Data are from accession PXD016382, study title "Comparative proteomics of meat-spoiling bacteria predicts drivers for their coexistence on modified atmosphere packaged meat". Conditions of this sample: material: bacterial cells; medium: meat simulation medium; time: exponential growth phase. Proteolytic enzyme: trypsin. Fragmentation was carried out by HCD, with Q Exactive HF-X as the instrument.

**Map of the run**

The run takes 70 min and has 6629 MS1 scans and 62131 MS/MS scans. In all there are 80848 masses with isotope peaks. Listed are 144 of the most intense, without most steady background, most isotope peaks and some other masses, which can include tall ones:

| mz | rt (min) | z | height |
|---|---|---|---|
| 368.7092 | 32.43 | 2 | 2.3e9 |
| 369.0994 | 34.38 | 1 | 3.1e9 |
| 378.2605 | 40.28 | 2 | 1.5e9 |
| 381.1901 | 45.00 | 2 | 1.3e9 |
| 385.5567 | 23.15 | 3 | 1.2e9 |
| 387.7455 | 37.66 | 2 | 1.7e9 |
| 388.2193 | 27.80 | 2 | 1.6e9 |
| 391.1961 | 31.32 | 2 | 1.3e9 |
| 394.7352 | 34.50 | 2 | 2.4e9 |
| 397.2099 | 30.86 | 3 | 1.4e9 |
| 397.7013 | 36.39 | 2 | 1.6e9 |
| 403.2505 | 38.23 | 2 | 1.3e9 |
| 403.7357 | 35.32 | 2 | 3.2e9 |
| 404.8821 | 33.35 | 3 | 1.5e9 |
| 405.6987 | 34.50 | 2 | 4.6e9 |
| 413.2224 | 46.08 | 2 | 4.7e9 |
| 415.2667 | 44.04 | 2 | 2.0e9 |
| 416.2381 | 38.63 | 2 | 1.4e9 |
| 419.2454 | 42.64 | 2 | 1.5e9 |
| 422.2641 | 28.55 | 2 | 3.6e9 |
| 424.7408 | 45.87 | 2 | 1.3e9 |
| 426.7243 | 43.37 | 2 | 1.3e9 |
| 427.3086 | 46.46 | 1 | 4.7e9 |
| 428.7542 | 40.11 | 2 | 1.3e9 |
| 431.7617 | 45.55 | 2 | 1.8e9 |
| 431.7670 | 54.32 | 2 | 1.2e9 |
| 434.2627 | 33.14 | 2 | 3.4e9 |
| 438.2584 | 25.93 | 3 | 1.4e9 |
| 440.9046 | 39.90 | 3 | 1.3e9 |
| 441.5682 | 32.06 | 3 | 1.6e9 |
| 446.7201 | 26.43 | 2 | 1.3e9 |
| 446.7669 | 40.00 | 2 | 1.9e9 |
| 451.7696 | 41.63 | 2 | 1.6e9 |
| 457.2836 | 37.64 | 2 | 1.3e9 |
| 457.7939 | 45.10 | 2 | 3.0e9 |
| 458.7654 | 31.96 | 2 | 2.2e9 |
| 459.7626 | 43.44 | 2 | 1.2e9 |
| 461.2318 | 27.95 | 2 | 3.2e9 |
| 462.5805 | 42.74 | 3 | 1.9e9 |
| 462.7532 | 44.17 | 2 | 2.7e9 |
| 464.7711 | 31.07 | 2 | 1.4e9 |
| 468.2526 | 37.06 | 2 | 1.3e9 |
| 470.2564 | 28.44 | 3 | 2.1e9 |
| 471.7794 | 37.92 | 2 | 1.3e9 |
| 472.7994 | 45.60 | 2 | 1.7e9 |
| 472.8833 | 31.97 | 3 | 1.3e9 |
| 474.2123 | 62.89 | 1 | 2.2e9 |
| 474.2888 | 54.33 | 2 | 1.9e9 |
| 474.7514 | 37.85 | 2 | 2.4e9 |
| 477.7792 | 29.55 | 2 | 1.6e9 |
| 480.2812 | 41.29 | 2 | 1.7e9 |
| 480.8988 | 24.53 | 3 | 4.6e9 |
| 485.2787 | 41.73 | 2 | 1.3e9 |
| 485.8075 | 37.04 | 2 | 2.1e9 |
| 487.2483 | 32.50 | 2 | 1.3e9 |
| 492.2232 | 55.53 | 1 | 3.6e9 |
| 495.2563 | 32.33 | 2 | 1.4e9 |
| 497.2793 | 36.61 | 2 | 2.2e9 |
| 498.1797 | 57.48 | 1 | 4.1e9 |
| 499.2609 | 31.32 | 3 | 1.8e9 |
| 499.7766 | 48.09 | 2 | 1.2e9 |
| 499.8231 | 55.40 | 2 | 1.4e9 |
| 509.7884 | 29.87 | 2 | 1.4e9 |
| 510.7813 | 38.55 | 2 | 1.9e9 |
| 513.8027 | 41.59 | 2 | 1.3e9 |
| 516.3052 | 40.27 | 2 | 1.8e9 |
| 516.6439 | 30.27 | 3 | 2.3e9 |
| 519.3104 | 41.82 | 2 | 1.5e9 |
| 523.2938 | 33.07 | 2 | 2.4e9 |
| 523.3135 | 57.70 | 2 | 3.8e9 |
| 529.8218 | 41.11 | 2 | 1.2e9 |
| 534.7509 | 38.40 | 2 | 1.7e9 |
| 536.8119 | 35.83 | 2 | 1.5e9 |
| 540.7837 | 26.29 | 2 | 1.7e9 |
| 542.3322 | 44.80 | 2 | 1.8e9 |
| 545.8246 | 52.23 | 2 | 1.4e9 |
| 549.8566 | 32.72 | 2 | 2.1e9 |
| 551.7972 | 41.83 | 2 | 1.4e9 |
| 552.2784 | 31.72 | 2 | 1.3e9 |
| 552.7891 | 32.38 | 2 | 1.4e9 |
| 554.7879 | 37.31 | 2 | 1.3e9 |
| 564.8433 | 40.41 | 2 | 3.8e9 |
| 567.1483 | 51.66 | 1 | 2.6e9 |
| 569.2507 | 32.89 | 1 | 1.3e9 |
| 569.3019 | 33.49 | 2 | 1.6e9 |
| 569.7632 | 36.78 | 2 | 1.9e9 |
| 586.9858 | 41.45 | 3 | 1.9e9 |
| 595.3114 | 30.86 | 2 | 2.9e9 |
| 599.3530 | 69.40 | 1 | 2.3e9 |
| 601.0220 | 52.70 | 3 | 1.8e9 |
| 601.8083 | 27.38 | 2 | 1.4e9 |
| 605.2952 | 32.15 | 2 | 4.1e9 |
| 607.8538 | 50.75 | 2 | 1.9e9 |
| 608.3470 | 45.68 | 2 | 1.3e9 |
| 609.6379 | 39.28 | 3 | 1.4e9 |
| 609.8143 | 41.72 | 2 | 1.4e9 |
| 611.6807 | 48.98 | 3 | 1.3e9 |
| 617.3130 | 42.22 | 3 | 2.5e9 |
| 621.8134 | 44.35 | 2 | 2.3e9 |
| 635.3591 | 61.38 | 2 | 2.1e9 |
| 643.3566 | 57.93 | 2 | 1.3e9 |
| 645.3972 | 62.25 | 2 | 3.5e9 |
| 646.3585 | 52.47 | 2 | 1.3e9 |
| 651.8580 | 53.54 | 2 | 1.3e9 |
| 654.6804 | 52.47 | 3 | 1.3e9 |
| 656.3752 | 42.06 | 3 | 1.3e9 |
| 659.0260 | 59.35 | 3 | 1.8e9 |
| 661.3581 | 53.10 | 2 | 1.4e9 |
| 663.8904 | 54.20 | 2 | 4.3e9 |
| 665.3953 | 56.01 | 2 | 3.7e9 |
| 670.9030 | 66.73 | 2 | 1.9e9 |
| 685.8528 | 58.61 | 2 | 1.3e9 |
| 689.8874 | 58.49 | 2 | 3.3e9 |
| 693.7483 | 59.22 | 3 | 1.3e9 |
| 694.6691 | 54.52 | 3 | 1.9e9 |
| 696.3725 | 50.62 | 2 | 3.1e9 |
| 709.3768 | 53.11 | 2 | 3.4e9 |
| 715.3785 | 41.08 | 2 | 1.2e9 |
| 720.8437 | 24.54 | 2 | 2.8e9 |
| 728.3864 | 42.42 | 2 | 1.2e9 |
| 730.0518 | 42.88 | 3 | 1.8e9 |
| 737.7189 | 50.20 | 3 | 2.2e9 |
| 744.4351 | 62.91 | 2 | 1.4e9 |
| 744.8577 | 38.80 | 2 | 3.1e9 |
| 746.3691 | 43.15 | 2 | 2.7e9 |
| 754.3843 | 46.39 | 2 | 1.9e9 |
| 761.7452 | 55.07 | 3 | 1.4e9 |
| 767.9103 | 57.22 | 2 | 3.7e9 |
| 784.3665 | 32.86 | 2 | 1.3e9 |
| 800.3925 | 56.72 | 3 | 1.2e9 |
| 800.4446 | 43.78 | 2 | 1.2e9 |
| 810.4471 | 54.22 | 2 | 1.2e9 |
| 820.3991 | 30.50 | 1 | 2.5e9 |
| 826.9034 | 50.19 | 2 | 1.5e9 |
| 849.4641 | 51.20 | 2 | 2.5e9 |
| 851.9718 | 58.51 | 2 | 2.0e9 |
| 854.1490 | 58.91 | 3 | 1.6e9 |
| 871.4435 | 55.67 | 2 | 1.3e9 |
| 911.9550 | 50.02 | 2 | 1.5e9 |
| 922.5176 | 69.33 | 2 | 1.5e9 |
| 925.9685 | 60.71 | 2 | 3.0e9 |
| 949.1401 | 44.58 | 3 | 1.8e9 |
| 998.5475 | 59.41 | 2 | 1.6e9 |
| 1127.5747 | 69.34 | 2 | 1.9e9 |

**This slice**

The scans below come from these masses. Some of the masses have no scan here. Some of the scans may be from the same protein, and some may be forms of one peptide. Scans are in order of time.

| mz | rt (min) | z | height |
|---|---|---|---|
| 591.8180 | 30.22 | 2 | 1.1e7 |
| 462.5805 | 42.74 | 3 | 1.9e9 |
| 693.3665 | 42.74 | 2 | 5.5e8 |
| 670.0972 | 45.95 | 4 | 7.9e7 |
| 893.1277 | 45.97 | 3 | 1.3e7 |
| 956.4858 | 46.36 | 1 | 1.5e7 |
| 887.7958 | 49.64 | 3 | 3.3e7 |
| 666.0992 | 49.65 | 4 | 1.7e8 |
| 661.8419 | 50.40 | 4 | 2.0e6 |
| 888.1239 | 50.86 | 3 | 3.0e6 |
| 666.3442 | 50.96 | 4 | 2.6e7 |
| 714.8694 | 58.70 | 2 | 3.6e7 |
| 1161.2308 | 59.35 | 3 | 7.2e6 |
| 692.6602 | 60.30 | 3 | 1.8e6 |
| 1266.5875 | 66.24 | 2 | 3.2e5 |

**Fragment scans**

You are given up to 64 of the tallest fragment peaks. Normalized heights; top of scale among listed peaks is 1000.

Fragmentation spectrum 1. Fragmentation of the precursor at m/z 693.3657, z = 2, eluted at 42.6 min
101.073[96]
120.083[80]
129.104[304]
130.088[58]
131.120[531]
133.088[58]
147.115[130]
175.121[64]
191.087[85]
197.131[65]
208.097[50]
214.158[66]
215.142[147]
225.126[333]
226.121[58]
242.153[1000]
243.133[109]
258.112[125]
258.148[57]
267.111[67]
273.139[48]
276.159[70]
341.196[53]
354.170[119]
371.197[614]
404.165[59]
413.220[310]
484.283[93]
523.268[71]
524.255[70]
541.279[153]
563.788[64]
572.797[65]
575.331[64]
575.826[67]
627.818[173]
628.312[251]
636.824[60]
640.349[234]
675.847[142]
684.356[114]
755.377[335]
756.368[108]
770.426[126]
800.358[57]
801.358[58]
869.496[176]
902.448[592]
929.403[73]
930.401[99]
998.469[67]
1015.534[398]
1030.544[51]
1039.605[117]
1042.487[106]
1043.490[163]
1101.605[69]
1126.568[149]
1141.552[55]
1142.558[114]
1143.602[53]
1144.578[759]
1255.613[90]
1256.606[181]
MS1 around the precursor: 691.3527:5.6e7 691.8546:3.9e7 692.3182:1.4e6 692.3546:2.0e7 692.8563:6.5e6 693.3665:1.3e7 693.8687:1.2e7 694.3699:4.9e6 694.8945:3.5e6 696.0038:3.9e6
First choice: LQELFDVQHEK
How sure: confident
From: Formate acetyltransferase (pflB, A0AAW9KBM5)
Annotation: immonium Q 101.073; immonium F 120.083; y1-18 129.104; y1-17 130.088; y1 147.115; a2 214.158; b2-17 225.126; b2 242.153; internal QE 258.112; y2-18 258.148; internal HE 267.111; y2 276.159; b3-17 354.170; b3 371.197; y3 413.220; b4 484.283; y4-18 523.268; y4-17 524.255; y4 541.279; y9-18^2 563.788; y9^2 572.797; y10-18^2 627.818; y10-17^2 628.312; y10^2 636.824; y5 640.349; precursor-18^2 684.356; y6 755.377; y7 902.448; y8 1015.534; y9-18 1126.568; y9 1144.578; y10-17 1255.613
Apparently also in the isolation window: SMQGIVSQTIGHK/2 at m/z 693.37, with y3 341.196; b4 404.165; y7 770.426; y8 869.496; y10 1039.605

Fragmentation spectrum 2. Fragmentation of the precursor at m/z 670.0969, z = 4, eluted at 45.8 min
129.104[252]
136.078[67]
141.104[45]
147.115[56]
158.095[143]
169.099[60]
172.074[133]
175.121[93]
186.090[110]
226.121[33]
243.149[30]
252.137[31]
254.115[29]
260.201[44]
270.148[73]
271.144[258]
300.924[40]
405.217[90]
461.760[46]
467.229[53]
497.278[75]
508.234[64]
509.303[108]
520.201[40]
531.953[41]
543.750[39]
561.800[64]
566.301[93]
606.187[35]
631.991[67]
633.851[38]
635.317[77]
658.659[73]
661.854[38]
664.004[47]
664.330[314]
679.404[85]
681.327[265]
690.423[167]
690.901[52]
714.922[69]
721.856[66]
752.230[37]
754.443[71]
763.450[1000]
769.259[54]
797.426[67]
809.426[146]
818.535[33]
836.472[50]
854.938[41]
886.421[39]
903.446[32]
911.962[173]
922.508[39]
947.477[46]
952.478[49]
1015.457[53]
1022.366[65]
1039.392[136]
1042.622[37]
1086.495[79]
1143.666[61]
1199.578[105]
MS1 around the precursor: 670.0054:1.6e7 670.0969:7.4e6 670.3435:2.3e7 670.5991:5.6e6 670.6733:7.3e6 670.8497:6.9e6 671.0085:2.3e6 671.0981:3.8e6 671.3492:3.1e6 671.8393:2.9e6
First choice: NGVYDM[+15.9949]DNNIPATITSHKPGYLIK
How sure: probable
From: Formate acetyltransferase (pflB, A0AAW9KBM5)
Annotation: y1-18 129.104; immonium Y 136.078; internal PA-28 141.104; y1 147.115; internal PA 169.099; b2 172.074; a3 243.149; internal PAT-18 252.137; b3-17 254.115; y2 260.201; internal PAT 270.148; b3 271.144; y14^3 509.303; y12^2 679.404; y6 690.423; y13^2 714.922; y14-18^2 754.443; y14^2 763.450; b9-17 1022.366; b9 1039.392; y9 1042.622; y10 1143.666

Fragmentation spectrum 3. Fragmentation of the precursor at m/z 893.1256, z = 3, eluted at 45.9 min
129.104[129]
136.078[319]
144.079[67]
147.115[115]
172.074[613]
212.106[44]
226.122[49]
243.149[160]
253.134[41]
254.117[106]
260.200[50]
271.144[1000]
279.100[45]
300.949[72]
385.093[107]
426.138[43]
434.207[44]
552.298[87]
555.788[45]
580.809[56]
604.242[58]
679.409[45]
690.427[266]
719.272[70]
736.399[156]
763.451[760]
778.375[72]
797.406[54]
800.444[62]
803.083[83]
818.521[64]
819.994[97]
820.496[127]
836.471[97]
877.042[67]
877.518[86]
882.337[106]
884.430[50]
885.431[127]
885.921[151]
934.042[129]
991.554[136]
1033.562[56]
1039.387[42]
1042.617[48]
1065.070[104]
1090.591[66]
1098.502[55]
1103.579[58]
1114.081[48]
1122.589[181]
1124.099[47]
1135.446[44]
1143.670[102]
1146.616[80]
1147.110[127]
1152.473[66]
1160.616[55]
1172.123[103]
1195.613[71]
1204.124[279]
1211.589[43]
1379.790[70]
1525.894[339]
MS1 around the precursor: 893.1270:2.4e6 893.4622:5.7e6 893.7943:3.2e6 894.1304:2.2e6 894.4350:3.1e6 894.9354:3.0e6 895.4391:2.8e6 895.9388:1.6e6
Same neutral mass as scan 2, at another charge and at about the same time. The peaks in common include scan 2's b9, y1, y2, y6, y9, y10, y12^2 and y14^2.
First choice: NGVYDM[+15.9949]DNNIPATITSHKPGYLIK
How sure: confident
From: Formate acetyltransferase (pflB, A0AAW9KBM5)
Annotation: y1-18 129.104; immonium Y 136.078; a2 144.079; y1 147.115; b2 172.074; a3 243.149; b3-18 253.134; b3-17 254.117; y2 260.200; b3 271.144; internal YD 279.100; internal YDM[+15.9949] 426.138; b4 434.207; y12^2 679.409; y6 690.427; y14^2 763.451; y21^3 803.083; y7 818.521; y15^2 819.994; y15^2 M+1 820.496; y17^2 934.042; y18^2 991.554; b9 1039.387; y9 1042.617; y19^2 1065.070; y20-64^2 1090.591; y20-17^2 1114.081; y20^2 1122.589; b10-17 1135.446; y10 1143.670; b10 1152.473; y21-64^2 1172.123; y21-17^2 1195.613; y21^2 1204.124; y14 1525.894

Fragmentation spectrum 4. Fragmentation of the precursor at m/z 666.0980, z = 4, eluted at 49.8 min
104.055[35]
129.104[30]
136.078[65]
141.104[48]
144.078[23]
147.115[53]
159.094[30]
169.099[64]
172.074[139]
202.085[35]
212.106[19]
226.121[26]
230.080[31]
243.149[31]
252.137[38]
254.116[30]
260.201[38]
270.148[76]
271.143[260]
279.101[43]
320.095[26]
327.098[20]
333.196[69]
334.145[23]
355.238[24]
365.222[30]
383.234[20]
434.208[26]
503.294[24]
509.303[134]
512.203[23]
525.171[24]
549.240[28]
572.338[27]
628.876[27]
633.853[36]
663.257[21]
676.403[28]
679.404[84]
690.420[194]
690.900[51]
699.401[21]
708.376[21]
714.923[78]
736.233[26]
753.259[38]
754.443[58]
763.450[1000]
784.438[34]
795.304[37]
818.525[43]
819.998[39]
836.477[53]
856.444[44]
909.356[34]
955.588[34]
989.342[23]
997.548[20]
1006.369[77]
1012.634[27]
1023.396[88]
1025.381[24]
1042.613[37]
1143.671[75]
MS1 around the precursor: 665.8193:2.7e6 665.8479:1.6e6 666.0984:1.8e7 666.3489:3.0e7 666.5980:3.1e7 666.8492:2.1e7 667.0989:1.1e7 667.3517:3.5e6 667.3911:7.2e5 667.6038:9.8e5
Relative to scan 3, the neutral mass is about 15.99 Da lighter. Shared peaks include scan 3's y2, y6, y7, y9, y10, y12^2, y14^2 and y15^2. Moved by the same mass: scan 3's b9 to 1023.396.
First choice: NGVYDMDNNIPATITSHKPGYLIK
How sure: confident
From: Formate acetyltransferase (pflB, A0AAW9KBM5)
Annotation: immonium M 104.055; y1-18 129.104; immonium Y 136.078; internal PA-28 141.104; a2 144.078; y1 147.115; internal PA 169.099; b2 172.074; internal DN-28 202.085; internal DN 230.080; a3 243.149; internal PAT-18 252.137; b3-17 254.116; y2 260.201; internal PAT 270.148; b3 271.143; internal YD 279.101; internal IPAT 383.234; b4 434.208; y14^3 509.303; internal YDMD 525.171; b5 549.240; y10^2 572.338; y11^2 628.876; b6-17 663.257; y12^2 679.404; y6 690.420; y13^2 714.923; y14-18^2 754.443; y14^2 763.450; b7 795.304; y7 818.525; y15^2 819.998; b8 909.356; y8 955.588; b9-17 1006.369; b9 1023.396; y9 1042.613; y10 1143.671

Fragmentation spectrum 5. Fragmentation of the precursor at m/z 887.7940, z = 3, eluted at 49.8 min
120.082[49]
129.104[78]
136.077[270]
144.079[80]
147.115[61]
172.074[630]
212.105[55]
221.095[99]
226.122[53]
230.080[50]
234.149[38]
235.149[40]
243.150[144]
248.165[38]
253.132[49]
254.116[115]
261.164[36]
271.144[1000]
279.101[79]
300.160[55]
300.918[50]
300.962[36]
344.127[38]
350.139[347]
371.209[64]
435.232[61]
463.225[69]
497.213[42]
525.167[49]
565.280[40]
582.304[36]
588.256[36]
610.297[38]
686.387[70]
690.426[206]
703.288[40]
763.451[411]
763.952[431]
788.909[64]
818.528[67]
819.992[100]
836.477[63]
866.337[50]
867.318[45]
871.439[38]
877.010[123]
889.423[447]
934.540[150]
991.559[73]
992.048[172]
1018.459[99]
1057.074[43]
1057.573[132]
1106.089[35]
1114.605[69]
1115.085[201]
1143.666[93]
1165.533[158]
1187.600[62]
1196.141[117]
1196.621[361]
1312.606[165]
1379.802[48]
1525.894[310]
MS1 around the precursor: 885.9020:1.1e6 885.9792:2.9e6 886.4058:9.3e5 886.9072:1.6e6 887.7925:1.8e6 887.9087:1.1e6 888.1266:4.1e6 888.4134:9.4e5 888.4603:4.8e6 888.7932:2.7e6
The same neutral mass as scan 4, in a different charge state and at about the same time. Shared peaks include scan 4's b2, b3, y1, y6, y7, y10, y14^2 and y15^2.
First choice: NGVYDMDNNIPATITSHKPGYLIK
How sure: probable
From: Formate acetyltransferase (pflB, A0AAW9KBM5)
Annotation: y1-18 129.104; immonium Y 136.077; a2 144.079; y1 147.115; b2 172.074; internal GY 221.095; internal DN 230.080; a3 243.150; b3-18 253.132; b3-17 254.116; b3 271.144; internal YD 279.101; internal DNN 344.127; y6 690.426; y14^2 763.451; y14^2 M+1 763.952; y7 818.528; y15^2 819.992; y16^2 877.010; y18^2 991.559; y19^2 1057.074; y10 1143.666; y21-17^2 1187.600; y14 1525.894

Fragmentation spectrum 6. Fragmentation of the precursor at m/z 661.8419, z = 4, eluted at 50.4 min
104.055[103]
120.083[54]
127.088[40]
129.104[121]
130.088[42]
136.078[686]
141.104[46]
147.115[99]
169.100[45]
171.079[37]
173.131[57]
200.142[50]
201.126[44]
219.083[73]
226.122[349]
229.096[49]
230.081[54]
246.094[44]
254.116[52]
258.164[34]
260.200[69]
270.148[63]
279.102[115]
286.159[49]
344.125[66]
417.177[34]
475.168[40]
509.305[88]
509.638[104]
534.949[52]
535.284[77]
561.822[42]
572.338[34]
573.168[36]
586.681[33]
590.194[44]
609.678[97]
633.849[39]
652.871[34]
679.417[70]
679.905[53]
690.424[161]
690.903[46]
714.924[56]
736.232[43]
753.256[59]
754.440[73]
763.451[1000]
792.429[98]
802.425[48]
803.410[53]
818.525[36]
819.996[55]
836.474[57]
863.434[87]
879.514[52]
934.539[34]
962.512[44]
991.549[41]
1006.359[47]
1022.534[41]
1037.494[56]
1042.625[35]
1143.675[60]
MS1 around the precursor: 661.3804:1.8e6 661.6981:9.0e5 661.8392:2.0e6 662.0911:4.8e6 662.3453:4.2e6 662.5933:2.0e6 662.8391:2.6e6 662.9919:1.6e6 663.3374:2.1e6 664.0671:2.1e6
First choice: N[-17.0265]GVYDMDNNIPATITSHKPGYLIK
How sure: unlikely
From: Formate acetyltransferase (pflB, A0AAW9KBM5), if the peptide is right
Annotation: immonium M 104.055; y1-18 129.104; y1-17 130.088; immonium Y 136.078; internal PA-28 141.104; y1 147.115; internal PA 169.100; a3 226.122; internal NN 229.096; internal DN 230.081; b3 254.116; y2 260.200; internal PAT 270.148; internal YD 279.102; internal DNN 344.125; b4 417.177; internal MDNN 475.168; y14^3 509.305; y14^3 M+1 509.638; y10^2 572.338; y12^2 679.417; y6 690.424; y13^2 714.924; y14-18^2 754.440; y14^2 763.451; y7 818.525; y15^2 819.996; y18^2 991.549; b9 1006.359; y9 1042.625; y10 1143.675

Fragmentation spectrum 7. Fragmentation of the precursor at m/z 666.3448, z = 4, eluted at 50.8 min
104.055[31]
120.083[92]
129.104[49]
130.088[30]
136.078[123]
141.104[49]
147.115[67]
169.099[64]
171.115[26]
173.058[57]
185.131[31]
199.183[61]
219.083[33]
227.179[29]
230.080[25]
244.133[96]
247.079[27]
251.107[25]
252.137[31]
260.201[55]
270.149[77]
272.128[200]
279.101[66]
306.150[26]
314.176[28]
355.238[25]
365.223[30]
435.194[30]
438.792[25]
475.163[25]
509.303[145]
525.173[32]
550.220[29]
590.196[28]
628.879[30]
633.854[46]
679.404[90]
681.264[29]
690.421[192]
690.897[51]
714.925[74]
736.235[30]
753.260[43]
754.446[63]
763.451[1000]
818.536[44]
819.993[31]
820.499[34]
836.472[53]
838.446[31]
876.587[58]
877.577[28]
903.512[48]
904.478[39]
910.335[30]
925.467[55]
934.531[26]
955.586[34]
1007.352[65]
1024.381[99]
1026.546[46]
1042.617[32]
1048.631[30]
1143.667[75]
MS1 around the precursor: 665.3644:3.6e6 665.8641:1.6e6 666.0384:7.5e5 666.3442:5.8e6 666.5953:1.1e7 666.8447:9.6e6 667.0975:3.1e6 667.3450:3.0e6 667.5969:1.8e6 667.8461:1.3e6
Compared with scan 4, the neutral mass is about 0.99 Da heavier. The peaks in common include that scan's y9, y10, y11^2, y12^2, y13^2, y14^2, y14^3 and y15^2. Shifted by that mass: that scan's b2 to 173.058, b3 to 272.128, b4 to 435.194, b5 to 550.220, b8 to 910.335.
First choice: N[+0.9840]GVYDMDNNIPATITSHKPGYLIK
How sure: confident
From: Formate acetyltransferase (pflB, A0AAW9KBM5)
Annotation: immonium M 104.055; y1-18 129.104; y1-17 130.088; immonium Y 136.078; internal PA-28 141.104; y1 147.115; internal PA 169.099; b2 173.058; internal LI-28 199.183; internal DM-28 219.083; internal LI 227.179; internal DN 230.080; a3 244.133; internal DM 247.079; internal YD-28 251.107; internal PAT-18 252.137; y2 260.201; internal PAT 270.149; b3 272.128; internal YD 279.101; b4 435.194; y14^3 509.303; internal YDMD 525.173; b5 550.220; y11^2 628.879; y12^2 679.404; b6 681.264; y13^2 714.925; y14-18^2 754.446; y14^2 763.451; y15^2 819.993; y15^2 M+1 820.499; b8 910.335; y8 955.586; b9-17 1007.352; b9 1024.381; y9 1042.617; y10 1143.667

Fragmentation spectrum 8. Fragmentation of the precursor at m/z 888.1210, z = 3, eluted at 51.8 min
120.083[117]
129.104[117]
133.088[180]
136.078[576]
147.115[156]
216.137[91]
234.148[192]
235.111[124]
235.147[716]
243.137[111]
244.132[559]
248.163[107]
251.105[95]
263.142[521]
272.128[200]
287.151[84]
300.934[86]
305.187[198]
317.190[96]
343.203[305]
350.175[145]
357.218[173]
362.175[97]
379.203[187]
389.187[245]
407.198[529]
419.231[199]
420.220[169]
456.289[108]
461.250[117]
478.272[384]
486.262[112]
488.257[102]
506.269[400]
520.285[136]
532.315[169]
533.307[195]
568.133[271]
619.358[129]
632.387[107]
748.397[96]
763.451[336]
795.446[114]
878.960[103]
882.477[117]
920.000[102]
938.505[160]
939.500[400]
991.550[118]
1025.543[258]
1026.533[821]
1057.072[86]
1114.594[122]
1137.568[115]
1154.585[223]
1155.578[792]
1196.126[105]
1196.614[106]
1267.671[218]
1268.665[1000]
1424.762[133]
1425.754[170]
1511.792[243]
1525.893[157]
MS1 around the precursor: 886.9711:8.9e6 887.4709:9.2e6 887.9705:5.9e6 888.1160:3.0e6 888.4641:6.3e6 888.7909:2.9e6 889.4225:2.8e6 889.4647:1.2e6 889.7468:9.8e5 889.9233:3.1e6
Same neutral mass as scan 7, in a different charge state. Shared peaks include scan 7's b3, y1 and y14^2.
First choice: N[+0.9840]GVYDMDNNIPATITSHKPGYLIK
How sure: probable
From: Formate acetyltransferase (pflB, A0AAW9KBM5)
Annotation: y1-18 129.104; immonium Y 136.078; y1 147.115; a3 244.132; b3 272.128; y14^2 763.451; y18^2 991.550; y19^2 1057.072; y20^2 1114.594; y21^2 1196.126; y14 1525.893

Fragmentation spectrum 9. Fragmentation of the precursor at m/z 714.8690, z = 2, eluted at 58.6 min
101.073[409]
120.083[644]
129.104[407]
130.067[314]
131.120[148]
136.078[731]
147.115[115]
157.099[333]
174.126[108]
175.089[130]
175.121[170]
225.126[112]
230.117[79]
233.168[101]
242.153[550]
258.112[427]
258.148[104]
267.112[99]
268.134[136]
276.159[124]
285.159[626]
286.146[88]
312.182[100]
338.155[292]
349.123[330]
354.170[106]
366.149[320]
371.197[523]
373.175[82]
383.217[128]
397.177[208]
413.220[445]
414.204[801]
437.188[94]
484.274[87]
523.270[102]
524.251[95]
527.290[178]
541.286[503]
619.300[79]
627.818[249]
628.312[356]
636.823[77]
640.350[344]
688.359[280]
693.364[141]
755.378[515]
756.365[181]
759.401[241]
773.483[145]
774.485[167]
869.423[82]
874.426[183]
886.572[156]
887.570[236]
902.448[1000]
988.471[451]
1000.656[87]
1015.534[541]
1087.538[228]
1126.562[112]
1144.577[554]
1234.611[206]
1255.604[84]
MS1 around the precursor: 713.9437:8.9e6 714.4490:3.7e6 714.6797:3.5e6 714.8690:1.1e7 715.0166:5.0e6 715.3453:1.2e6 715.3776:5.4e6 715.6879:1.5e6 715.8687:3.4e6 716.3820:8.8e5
Relative to scan 1, the neutral mass is about 43.01 Da heavier. Recurring here: that scan's y3, y4, y5, y6, y7, y8, y9 and y10^2. Shifted by that mass: that scan's b2 to 285.159, b3 to 414.204, b4 to 527.290.
First choice: [+43.0058]-LQELFDVQHEK
How sure: probable
From: Formate acetyltransferase (pflB, A0AAW9KBM5)
Annotation: immonium Q 101.073; immonium F 120.083; a1 129.104; y1 147.115; b1 157.099; internal QE-28 230.117; internal QE 258.112; y2-18 258.148; internal HE 267.112; b2-17 268.134; y2 276.159; b2 285.159; internal QEL 371.197; b3-17 397.177; y3 413.220; b3 414.204; y4-18 523.270; y4-17 524.251; b4 527.290; y4 541.286; y10-18^2 627.818; y10-17^2 628.312; y10^2 636.823; y5 640.350; y6 755.378; y7 902.448; y8 1015.534; y9-18 1126.562; y9 1144.577; y10-17 1255.604

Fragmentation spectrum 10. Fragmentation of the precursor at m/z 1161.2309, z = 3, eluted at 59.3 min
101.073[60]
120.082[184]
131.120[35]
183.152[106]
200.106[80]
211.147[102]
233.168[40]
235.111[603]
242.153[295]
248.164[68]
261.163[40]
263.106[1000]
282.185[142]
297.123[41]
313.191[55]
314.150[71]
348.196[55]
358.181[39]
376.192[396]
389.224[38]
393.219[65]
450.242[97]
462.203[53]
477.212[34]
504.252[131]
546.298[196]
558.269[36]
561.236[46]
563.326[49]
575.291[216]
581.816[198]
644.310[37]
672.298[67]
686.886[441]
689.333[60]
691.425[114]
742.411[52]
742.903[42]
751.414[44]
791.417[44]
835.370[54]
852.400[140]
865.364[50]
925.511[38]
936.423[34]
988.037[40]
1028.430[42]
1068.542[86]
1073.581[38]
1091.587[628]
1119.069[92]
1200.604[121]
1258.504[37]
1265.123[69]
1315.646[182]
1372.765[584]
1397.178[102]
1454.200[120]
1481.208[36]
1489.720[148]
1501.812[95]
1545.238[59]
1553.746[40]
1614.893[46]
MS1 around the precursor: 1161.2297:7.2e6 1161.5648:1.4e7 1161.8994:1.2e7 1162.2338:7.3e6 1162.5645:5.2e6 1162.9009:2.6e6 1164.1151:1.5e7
First choice: DFIQANYTEYTGDDSFLEPIAPSTDKLW[+15.9949]TK
How sure: probable
From: Formate acetyltransferase (pflB, A0AAW9KBM5)
Annotation: immonium Q 101.073; immonium F 120.082; internal PI-28 183.152; internal QA 200.106; internal PI 211.147; internal FI-28 233.168; a2 235.111; internal IQ 242.153; y2 248.164; internal FI 261.163; b2 263.106; internal PIA 282.185; internal IQA 313.191; internal QAN 314.150; a3 348.196; b3-18 358.181; b3 376.192; internal FIQ 389.224; y3 450.242; internal QANY 477.212; b4 504.252; y9^2 546.298; y4 563.326; b5 575.291; y10^2 581.816; y12^2 686.886; b6 689.333; y5 691.425; y13^2 751.414; b7-17 835.370; b7 852.400; b8-17 936.423; y19^2 1068.542; y9-18 1073.581; y9 1091.587; y20^2 1119.069; y21^2 1200.604; y22^2 1265.123; y23^2 1315.646; y12 1372.765; y24^2 1397.178; y25^2 1454.200; y26-17^2 1481.208; y26^2 1489.720; y13 1501.812; y27-17^2 1545.238; y27^2 1553.746; y14 1614.893

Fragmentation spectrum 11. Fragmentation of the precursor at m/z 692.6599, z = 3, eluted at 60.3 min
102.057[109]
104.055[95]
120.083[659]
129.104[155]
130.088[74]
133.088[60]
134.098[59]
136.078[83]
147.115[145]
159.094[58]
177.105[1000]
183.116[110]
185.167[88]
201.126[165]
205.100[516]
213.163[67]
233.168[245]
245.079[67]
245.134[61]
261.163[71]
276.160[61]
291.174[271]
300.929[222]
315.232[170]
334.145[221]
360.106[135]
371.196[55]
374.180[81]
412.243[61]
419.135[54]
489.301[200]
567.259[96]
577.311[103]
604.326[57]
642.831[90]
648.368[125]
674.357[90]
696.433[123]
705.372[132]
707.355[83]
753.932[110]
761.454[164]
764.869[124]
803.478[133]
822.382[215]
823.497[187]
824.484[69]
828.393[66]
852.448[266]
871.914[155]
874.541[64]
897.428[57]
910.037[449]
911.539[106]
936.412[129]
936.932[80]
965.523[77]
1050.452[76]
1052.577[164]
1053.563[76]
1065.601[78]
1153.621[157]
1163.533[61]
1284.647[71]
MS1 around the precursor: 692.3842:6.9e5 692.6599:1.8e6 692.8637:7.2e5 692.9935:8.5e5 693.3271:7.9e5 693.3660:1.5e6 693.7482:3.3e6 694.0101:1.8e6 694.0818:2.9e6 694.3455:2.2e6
First choice: GFEVDDEMTSIFTDWRK
How sure: confident
From: Formate acetyltransferase (pflB, A0AAW9KBM5)
Annotation: immonium E 102.057; immonium M 104.055; immonium F 120.083; y1-18 129.104; y1-17 130.088; y1 147.115; immonium W 159.094; a2 177.105; internal SI-18 183.116; internal SI 201.126; b2 205.100; internal IF-28 233.168; internal DE 245.079; internal IF 261.163; b3 334.145; internal DDE 360.106; y3 489.301; y9^2 577.311; y4 604.326; y10^2 642.831; y5 705.372; y11^2 707.355; y12^2 764.869; y13^2 822.382; y6 852.448; y14^2 871.914; y7 965.523; y8 1052.577; y9 1153.621; y10 1284.647

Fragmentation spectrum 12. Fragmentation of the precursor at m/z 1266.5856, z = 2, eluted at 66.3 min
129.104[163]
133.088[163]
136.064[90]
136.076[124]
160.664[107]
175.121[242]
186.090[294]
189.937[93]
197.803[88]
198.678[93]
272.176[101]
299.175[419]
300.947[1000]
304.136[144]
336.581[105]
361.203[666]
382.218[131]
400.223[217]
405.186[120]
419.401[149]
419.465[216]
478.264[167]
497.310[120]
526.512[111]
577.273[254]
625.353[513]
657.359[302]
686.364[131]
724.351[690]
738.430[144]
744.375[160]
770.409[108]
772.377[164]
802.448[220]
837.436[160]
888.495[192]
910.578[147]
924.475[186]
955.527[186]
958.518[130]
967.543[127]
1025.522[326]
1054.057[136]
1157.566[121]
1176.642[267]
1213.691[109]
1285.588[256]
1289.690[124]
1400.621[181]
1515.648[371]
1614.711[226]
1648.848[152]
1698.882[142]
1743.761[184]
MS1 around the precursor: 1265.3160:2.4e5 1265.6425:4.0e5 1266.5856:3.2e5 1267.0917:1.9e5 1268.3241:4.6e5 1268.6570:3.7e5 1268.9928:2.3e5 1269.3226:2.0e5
First choice: NALTANGFEVDDEMTSIFTDWR
How sure: confident
From: Formate acetyltransferase (pflB, A0AAW9KBM5)
Annotation: y1 175.121; b2 186.090; b3 299.175; y2 361.203; b4-18 382.218; b4 400.223; y4 577.273; y5 724.351; b8-17 772.377; y6 837.436; y7 924.475; y8 1025.522; y10 1285.588; y11 1400.621; y12 1515.648; y13 1614.711; y14 1743.761

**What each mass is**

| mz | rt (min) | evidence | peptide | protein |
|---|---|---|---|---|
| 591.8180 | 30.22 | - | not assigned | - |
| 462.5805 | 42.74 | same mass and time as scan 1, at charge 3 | LQELFDVQHEK | pflB |
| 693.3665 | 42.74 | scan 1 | LQELFDVQHEK | pflB |
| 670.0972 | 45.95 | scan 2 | NGVYDM[+15.9949]DNNIPATITSHKPGYLIK | pflB |
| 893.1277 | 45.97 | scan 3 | NGVYDM[+15.9949]DNNIPATITSHKPGYLIK | pflB |
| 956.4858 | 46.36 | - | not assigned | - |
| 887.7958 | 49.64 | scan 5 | NGVYDMDNNIPATITSHKPGYLIK | pflB |
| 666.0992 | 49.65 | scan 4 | NGVYDMDNNIPATITSHKPGYLIK | pflB |
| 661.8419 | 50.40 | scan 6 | N[-17.0265]GVYDMDNNIPATITSHKPGYLIK (only a guess) | pflB, if the peptide is right |
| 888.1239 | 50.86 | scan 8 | N[+0.9840]GVYDMDNNIPATITSHKPGYLIK | pflB |
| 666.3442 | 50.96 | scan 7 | N[+0.9840]GVYDMDNNIPATITSHKPGYLIK | pflB |
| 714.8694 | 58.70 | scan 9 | [+43.0058]-LQELFDVQHEK | pflB |
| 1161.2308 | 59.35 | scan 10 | DFIQANYTEYTGDDSFLEPIAPSTDKLW[+15.9949]TK | pflB |
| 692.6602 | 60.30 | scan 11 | GFEVDDEMTSIFTDWRK | pflB |
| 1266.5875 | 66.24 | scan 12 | NALTANGFEVDDEMTSIFTDWR | pflB |

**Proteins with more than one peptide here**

- Scans 1, 2, 3, 4, 5, 7, 8, 9, 10, 11 and 12: 5 peptides of Formate acetyltransferase (pflB, A0AAW9KBM5). These scans cover residues 20-84 and 113-135 of its 748 residues. Scan 6 may belong here too.